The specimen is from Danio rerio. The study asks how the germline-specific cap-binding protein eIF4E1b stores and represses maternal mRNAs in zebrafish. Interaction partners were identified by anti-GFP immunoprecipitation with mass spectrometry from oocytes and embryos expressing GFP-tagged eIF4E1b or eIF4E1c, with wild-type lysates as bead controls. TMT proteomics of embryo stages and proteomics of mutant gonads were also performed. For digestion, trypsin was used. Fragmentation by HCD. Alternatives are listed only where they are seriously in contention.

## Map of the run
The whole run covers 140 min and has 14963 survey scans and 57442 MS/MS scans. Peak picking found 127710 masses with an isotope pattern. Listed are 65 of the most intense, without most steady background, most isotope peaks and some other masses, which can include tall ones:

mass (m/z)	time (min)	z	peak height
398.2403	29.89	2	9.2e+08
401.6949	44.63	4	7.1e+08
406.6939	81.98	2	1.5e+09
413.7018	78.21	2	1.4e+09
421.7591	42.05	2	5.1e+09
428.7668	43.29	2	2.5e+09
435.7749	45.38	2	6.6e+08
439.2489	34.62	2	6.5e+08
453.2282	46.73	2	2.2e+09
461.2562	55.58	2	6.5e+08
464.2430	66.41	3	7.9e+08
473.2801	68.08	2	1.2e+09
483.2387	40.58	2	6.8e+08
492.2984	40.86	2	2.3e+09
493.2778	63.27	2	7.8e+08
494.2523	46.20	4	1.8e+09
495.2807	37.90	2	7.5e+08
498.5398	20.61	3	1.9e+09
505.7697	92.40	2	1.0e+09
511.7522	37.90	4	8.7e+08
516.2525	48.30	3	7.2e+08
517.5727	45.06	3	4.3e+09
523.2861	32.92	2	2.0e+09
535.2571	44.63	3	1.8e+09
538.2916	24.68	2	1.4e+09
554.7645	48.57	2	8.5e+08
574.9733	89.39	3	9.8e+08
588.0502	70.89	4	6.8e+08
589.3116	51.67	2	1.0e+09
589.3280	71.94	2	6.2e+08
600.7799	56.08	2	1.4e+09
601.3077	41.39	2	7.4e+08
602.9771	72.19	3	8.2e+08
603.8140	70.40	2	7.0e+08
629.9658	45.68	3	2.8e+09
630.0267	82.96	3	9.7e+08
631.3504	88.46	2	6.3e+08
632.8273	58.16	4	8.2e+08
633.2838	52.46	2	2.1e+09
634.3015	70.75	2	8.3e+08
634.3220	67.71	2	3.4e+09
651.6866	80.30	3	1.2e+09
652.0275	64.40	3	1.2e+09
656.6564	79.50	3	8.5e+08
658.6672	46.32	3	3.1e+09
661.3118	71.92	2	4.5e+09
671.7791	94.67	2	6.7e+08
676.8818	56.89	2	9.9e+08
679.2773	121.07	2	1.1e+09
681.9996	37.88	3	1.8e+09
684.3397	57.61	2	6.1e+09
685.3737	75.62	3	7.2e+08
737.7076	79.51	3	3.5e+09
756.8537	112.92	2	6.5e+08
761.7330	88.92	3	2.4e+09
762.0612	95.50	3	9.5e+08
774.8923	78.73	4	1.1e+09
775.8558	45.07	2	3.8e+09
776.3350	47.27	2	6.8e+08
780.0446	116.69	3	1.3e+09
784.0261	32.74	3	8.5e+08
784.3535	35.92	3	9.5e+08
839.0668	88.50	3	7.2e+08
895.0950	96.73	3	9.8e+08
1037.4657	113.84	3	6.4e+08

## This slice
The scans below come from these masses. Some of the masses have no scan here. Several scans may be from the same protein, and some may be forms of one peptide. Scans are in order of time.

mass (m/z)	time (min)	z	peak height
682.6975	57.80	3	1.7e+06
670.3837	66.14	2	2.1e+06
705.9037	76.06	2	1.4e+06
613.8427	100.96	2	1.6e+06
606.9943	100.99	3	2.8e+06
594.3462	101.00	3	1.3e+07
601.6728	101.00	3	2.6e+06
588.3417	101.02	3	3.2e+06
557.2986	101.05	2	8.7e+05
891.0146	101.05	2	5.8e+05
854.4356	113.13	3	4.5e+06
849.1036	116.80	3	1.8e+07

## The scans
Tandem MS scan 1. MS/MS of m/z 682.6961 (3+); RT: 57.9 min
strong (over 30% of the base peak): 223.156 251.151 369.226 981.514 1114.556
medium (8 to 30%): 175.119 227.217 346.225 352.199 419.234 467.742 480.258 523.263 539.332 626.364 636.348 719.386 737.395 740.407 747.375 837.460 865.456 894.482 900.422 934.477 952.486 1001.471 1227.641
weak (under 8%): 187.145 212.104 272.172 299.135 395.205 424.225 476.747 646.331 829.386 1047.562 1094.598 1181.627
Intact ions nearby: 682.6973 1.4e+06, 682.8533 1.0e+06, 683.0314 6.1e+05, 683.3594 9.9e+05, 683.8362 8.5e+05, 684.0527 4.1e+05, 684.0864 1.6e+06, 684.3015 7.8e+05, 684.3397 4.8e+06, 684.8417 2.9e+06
Ranked matches:
1) ASVHQLTQSLSGPNSGLPPR: 0.99
From: Dihydropteridine reductase (qdprb.2, F1REK5)
Fragment ions:
981.514	y10
369.226	y3
894.482	y9
837.460	y8
934.477	b9-H2O
539.332	y5
626.364	y6
636.348	b6
523.263	b5
952.486	b9
175.119	y1
740.407	y7
419.234	y8 2+
737.395	b7
352.199	y3-NH3
719.386	b7-H2O
467.742	b9-H2O 2+
865.456	b8
212.104	internal PN
1181.627	y12
395.205	b4
1047.562	b10-H2O
272.172	y2
476.747	b9 2+
424.225	b8-H2O 2+
1094.598	y11
299.135	internal PNS
Likely co-fragmented peptide: HILTAAYDTGFR, 2+, precursor 682.85. Ions: b2 251.151, y4 480.258, y7 829.386, y8 900.422, y9 1001.471, y10 1114.556, y11 1227.641

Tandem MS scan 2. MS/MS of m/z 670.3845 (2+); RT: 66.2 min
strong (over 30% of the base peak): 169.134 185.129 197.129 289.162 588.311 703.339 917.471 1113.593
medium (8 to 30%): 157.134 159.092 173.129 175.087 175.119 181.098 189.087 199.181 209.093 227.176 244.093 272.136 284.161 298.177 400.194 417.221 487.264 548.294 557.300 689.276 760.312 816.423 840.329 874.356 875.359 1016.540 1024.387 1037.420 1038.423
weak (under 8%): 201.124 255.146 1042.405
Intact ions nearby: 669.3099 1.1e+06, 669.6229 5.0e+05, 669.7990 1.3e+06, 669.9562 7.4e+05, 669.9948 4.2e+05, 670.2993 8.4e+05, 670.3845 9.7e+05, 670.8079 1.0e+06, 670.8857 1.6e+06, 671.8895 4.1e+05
Ranked matches:
1) ILPVTLDTPTNR: 0.99
From: Dihydropteridine reductase (qdprb.2, F1REK5)
Fragment ions:
917.471	y8
169.134	internal PV-CO
1113.593	y10
289.162	y2
588.311	y5
197.129	internal PV
703.339	y6
199.181	a2
175.119	y1
816.423	y7
1016.540	y9
557.300	y10 2+
298.177	internal PVT
487.264	y4
173.129	internal VT-CO
548.294	y10-H2O 2+
272.136	y2-NH3
227.176	b2
201.124	internal VT

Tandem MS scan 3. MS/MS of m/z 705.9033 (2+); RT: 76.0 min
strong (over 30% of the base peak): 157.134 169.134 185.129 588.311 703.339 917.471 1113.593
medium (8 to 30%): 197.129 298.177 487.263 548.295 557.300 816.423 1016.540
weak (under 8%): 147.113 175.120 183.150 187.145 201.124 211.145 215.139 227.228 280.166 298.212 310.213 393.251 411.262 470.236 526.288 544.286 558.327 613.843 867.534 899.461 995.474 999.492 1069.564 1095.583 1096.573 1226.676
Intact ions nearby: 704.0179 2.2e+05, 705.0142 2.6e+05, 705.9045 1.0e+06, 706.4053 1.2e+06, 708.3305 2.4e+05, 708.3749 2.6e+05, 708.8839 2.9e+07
Against scan 2, this peptide measures about 71.04 Da heavier. Shared peaks include scan 2's y4, y5, y6, y7, y8, y9, y10 and y10 2+. Moved by the same mass: scan 2's b2 to 298.212 (b3 here).
Ranked matches:
1) AILPVTLDTPTNR: 0.99
From: Dihydropteridine reductase (qdprb.2, F1REK5)
Fragment ions:
1113.593	y10
917.471	y8
185.129	b2
169.134	internal PV-CO
588.311	y5
157.134	a2
703.339	y6
197.129	internal PV
816.423	y7
557.300	y10 2+
1016.540	y9
487.263	y4
298.177	internal PVT
548.295	y10-H2O 2+
1226.676	y11
211.145	internal LP
175.120	y1
183.150	internal LP-CO
280.166	internal PVT-H2O
201.124	internal VT
613.843	y11 2+
298.212	b3
899.461	y8-H2O
1096.573	y10-NH3
526.288	internal PVTLD
470.236	y4-NH3
411.262	internal LPVT
215.139	internal TL
310.213	internal LPV
187.145	internal TL-CO
1095.583	y10-H2O

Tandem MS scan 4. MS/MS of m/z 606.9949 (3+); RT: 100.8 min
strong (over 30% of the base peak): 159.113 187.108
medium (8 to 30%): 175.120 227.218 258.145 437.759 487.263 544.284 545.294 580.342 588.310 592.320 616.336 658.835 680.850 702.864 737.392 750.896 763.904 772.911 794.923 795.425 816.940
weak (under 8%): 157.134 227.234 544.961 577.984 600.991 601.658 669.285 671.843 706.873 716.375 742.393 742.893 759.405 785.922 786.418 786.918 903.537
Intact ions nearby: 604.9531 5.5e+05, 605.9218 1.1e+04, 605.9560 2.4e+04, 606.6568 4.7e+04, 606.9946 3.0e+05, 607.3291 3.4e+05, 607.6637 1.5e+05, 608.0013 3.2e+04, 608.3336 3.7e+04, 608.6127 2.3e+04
Ranked matches:
1) SVALAILPVTLDTPTNR, carrying a calcium ion in place of two protons (+37.947 Da) at an undetermined site: 0.40
From: Dihydropteridine reductase (qdprb.2, F1REK5), if the peptide is right
Fragment ions:
159.113	a2
187.108	b2
772.911	y14-NH3 2+
258.145	b3
588.310	y5
487.263	y4
680.850	y12-NH3 2+
545.294	y15 3+ isotope
816.940	y15 2+
175.120	y1
600.991	precursor-H2O 3+
544.961	y15 3+
577.984	y16 3+

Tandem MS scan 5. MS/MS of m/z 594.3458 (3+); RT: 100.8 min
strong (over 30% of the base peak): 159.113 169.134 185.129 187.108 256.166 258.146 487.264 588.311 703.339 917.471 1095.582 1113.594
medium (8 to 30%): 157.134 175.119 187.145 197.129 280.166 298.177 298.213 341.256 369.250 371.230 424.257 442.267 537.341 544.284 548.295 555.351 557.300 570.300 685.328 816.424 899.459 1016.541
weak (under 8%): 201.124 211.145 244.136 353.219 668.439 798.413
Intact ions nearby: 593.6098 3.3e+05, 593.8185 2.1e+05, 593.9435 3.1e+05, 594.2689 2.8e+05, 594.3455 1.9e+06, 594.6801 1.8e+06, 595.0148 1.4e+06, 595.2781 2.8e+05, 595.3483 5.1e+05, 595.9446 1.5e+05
Compared with scan 3, the neutral mass is about 370.22 Da heavier. Recurring here: that scan's y4, y5, y6, y7, y8, y9, y10 and y10 2+. Shifted by that mass: scan 3's b2 to 555.351 (b6 here), b3 to 668.439 (b7 here).
Ranked matches:
1) SVALAILPVTLDTPTNR: 0.99
From: Dihydropteridine reductase (qdprb.2, F1REK5)
Fragment ions:
159.113	a2
588.311	y5
187.108	b2
703.339	y6
1113.594	y10
917.471	y8
487.264	y4
258.146	b3
1095.582	y10-H2O
256.166	internal ALA
169.134	internal PV-CO
185.129	internal AL
816.424	y7
157.134	internal AL-CO
899.459	y8-H2O
442.267	b5
369.250	internal ALAI
424.257	b5-H2O
548.295	y10-H2O 2+
197.129	internal PV
555.351	b6
685.328	y6-H2O
298.213	internal LAI
298.177	internal PVT
537.341	b6-H2O
280.166	internal PVT-H2O
557.300	y10 2+
1016.541	y9
371.230	b4
175.119	y1
570.300	y5-H2O
353.219	b4-H2O
798.413	y7-H2O
244.136	y4 2+
201.124	internal VT
211.145	internal LP
668.439	b7

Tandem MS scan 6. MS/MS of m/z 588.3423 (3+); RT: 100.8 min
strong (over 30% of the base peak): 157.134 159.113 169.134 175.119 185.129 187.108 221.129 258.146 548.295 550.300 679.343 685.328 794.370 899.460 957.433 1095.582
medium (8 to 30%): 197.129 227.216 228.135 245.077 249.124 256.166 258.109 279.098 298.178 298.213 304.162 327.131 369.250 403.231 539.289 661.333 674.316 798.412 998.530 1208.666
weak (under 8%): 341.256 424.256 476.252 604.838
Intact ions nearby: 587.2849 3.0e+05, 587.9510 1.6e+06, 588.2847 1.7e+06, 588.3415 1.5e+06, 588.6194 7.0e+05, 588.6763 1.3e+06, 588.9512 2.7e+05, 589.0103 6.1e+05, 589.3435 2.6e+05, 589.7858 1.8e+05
Ranked matches:
1) SVALAILPVTLDT[Dehydrated]PTNR: 0.35
2) SVALAILPVTLDTPT[Dehydrated]NR: 0.35
3) SVALAILPVTLD[Dehydrated]TPTNR: 0.15
From: Dihydropteridine reductase (qdprb.2, F1REK5)
Fragment ions for the first candidate:
1095.582	y10
159.113	a2
899.460	y8
187.108	b2
258.146	b3
685.328	y6
185.129	internal AL
548.295	y10 2+
169.134	internal PV-CO
157.134	internal AL-CO
175.119	y1
798.412	y7
256.166	internal ALA
197.129	internal PV
998.530	y9
298.213	internal LAI
298.178	internal PVT
369.250	internal ALAI
1208.666	y11
539.289	y10-H2O 2+
424.256	b5-H2O
604.838	y11 2+

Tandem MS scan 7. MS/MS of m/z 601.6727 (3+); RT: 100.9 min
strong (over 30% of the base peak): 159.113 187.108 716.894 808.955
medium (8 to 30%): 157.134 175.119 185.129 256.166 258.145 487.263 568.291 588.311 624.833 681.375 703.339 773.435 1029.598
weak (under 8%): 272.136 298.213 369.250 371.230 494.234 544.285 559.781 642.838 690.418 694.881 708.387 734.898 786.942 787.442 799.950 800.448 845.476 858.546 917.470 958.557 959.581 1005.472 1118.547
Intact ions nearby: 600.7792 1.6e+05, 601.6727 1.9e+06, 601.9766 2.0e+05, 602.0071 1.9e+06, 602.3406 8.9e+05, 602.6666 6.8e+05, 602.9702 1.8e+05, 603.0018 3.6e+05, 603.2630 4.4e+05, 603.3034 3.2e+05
Ranked matches: no reliable match

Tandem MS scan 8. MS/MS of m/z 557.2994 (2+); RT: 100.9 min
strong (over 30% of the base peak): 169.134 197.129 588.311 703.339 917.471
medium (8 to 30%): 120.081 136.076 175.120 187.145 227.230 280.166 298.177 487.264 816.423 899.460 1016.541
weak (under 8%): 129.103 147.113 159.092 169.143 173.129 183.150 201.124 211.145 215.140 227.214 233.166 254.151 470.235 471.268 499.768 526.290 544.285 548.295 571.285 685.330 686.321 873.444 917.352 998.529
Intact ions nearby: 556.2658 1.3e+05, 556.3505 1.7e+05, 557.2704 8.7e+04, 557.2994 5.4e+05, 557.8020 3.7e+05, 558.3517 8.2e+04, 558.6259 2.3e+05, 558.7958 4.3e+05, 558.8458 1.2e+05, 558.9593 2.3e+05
Against scan 2, this peptide measures about 226.17 Da lighter. The peaks in common include scan 2's y1, y4, y5, y6, y7, y8 and y9.
Ranked matches:
1) PVTLDTPTNR: 0.99
From: Dihydropteridine reductase (qdprb.2, F1REK5)
Fragment ions:
169.134	a2
917.471	y8
588.311	y5
703.339	y6
197.129	b2
816.423	y7
298.177	b3
1016.541	y9
487.264	y4
175.120	y1
899.460	y8-H2O
280.166	b3-H2O
187.145	internal TL-CO
201.124	internal VT
470.235	y4-NH3
215.140	internal TL
548.295	precursor-H2O 2+
526.290	b5
685.330	y6-H2O
571.285	y5-NH3
998.529	y9-H2O
173.129	internal VT-CO
499.768	y9-H2O 2+

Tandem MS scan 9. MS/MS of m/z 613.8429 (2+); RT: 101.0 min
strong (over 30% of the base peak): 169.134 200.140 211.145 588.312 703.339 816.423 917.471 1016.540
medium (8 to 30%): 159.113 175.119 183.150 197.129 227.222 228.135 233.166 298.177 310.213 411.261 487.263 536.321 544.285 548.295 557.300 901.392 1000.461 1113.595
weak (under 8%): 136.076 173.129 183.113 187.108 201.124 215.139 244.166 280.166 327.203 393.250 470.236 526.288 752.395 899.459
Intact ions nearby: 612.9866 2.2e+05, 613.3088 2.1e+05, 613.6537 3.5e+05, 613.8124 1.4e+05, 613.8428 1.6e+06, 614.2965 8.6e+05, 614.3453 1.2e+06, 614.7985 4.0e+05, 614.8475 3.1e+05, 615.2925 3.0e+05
Compared with scan 2, the neutral mass is about 113.08 Da lighter. Shared peaks include that scan's y4, y5, y6, y7, y8, y9, y10 and y10 2+.
Ranked matches:
1) LPVTLDTPTNR: 0.99
From: Dihydropteridine reductase (qdprb.2, F1REK5)
Fragment ions:
917.471	y8
588.312	y5
703.339	y6
1016.540	y9
169.134	internal PV-CO
211.145	b2
816.423	y7
197.129	internal PV
487.263	y4
183.150	a2
557.300	y10 2+
298.177	internal PVT
548.295	y10-H2O 2+
1113.595	y10
175.119	y1
411.261	b4
310.213	b3
393.250	b4-H2O
280.166	internal PVT-H2O
183.113	internal VT-H2O
201.124	internal VT
899.459	y8-H2O
173.129	internal VT-CO
526.288	internal PVTLD
470.236	y4-NH3
215.139	internal TL

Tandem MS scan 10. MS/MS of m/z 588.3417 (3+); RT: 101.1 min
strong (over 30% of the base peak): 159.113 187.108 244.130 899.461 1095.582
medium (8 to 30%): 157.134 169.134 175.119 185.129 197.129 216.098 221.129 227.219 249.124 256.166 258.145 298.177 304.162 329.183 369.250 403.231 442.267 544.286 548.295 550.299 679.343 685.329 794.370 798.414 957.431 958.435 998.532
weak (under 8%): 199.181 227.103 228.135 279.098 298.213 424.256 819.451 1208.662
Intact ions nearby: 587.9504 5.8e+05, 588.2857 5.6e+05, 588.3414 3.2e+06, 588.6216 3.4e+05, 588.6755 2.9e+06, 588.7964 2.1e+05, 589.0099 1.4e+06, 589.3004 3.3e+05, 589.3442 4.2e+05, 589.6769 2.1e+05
Ranked matches:
1) SVALAILPVTLDT[Dehydrated]PTNR: 0.45
2) SVALAILPVTLDTPT[Dehydrated]NR: 0.25
3) SVALAILPVTLD[Dehydrated]TPTNR: 0.20
From: Dihydropteridine reductase (qdprb.2, F1REK5)
Fragment ions for the first candidate:
159.113	a2
1095.582	y10
899.461	y8
187.108	b2
258.145	b3
685.329	y6
185.129	internal AL
175.119	y1
169.134	internal PV-CO
216.098	internal TN
548.295	y10 2+
798.414	y7
256.166	internal ALA
157.134	internal AL-CO
197.129	internal PV
442.267	b5
369.250	internal ALAI
998.532	y9
298.177	internal PVT
298.213	internal LAI
1208.662	y11
424.256	b5-H2O

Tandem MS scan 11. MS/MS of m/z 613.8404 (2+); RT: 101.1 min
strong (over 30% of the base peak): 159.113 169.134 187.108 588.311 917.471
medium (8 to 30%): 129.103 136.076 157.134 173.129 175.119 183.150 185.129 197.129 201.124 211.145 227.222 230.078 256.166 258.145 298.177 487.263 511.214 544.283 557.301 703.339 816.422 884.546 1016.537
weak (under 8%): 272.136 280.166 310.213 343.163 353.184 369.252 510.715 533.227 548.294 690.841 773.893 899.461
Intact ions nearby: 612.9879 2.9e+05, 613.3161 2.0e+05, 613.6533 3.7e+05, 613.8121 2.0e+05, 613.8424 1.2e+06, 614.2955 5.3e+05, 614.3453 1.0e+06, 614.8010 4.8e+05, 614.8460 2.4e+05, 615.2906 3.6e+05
The same precursor as scan 9 and at about the same time. Recurring here: scan 9's y1, y4, y5, y6, y7, y8, y9 and y10 2+.
Ranked matches:
1) LPVTLDTPTNR: 0.99
From: Dihydropteridine reductase (qdprb.2, F1REK5)
Fragment ions:
917.471	y8
588.311	y5
703.339	y6
211.145	b2
1016.537	y9
487.263	y4
816.422	y7
175.119	y1
183.150	a2
298.177	internal PVT
557.301	y10 2+
310.213	b3
272.136	y2-NH3
899.461	y8-H2O
280.166	internal PVT-H2O
548.294	y10-H2O 2+

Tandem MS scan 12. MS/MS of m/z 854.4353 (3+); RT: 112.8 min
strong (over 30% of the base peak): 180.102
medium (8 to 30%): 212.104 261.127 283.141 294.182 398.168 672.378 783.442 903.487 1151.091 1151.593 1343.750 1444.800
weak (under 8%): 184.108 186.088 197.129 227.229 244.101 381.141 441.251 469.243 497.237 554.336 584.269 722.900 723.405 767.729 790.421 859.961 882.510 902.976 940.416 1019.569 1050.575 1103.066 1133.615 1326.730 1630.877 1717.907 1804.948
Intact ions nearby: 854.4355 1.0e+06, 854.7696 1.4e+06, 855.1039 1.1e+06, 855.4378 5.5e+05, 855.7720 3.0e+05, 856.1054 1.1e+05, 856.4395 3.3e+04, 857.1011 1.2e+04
Ranked matches:
1) IM[Oxidation]PNADVSSWTPLNHVTQLFFK: 0.99
From: Dihydropteridine reductase (qdprb.2, F1REK5)
Fragment ions:
1343.750	y11
398.168	internal PNAD
261.127	b2
1151.593	y20 2+ isotope
283.141	internal PNA
783.442	y6
1444.800	y12
294.182	y2
1151.091	y20 2+
672.378	y11 2+
441.251	y3
497.237	internal PNADV
1804.948	y15
1019.569	y8
882.510	y7
1133.615	y9
1630.877	y13
723.405	y12 2+ isotope
1717.907	y14
554.336	y4
584.269	internal PNADVS
722.900	y12 2+
1326.730	y11-NH3
197.129	b2-CH4SO
902.976	y15 2+
767.729	y20 3+

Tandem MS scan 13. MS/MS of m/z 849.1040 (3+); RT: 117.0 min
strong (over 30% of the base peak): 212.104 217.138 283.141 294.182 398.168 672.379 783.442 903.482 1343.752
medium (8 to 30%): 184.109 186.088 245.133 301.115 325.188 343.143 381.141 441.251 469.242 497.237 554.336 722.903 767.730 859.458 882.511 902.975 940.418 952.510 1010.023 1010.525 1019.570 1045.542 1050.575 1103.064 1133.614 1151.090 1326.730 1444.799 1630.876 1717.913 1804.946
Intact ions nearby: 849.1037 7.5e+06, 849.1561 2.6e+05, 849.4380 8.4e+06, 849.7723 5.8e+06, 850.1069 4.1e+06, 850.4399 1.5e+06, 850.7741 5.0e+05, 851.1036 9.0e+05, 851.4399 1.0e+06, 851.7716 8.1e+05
Against scan 12, this peptide measures about 15.99 Da lighter. The peaks in common include scan 12's y12, y12 2+, y13, y14, y15, y15 2+, y20 2+ and y20 3+. Moved by the same mass: scan 12's b2 to 245.133.
Ranked matches:
1) IMPNADVSSWTPLNHVTQLFFK: 0.99
From: Dihydropteridine reductase (qdprb.2, F1REK5)
Fragment ions:
1343.752	y11
217.138	a2
212.104	internal PN
398.168	internal PNAD
672.379	y11 2+
294.182	y2
283.141	internal PNA
903.482	y15 2+ isotope
783.442	y6
1444.799	y12
902.975	y15 2+
497.237	internal PNADV
1019.570	y8
882.511	y7
441.251	y3
1133.614	y9
184.109	internal PN-CO
722.903	y12 2+
245.133	b2
767.730	y20 3+
1010.525	y17 2+ isotope
186.088	internal NA
1151.090	y20 2+
1804.946	y15
1045.542	y18 2+
301.115	internal NAD
554.336	y4
859.458	y14 2+
1630.876	y13
952.510	y16 2+
1717.913	y14
1326.730	y11-NH3
343.143	internal MPN
325.188	internal PLN
1010.023	y17 2+

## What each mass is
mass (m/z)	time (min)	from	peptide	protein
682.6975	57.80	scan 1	ASVHQLTQSLSGPNSGLPPR	qdprb.2
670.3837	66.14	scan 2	ILPVTLDTPTNR	qdprb.2
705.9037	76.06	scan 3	AILPVTLDTPTNR	qdprb.2
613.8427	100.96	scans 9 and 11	LPVTLDTPTNR	qdprb.2
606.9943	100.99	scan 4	SVALAILPVTLDTPTNR + a calcium ion in place of two protons (+37.947 Da) (site open) (only a guess)	qdprb.2, if the peptide is right
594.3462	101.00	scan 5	SVALAILPVTLDTPTNR	qdprb.2
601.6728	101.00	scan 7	not assigned	-
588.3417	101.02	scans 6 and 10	SVALAILPVTLDT[Dehydrated]PTNR (site uncertain)	qdprb.2
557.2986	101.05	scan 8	PVTLDTPTNR	qdprb.2
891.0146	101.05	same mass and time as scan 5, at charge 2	SVALAILPVTLDTPTNR	qdprb.2
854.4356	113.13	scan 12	IM[Oxidation]PNADVSSWTPLNHVTQLFFK	qdprb.2
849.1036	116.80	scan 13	IMPNADVSSWTPLNHVTQLFFK	qdprb.2

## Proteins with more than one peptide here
- Scans 1, 2, 3, 5, 6, 8, 9, 10, 11, 12 and 13: 7 peptides of Dihydropteridine reductase (qdprb.2, F1REK5). These scans cover residues 167-203 and 205-226 of its 257 residues. Scan 4 may belong here too.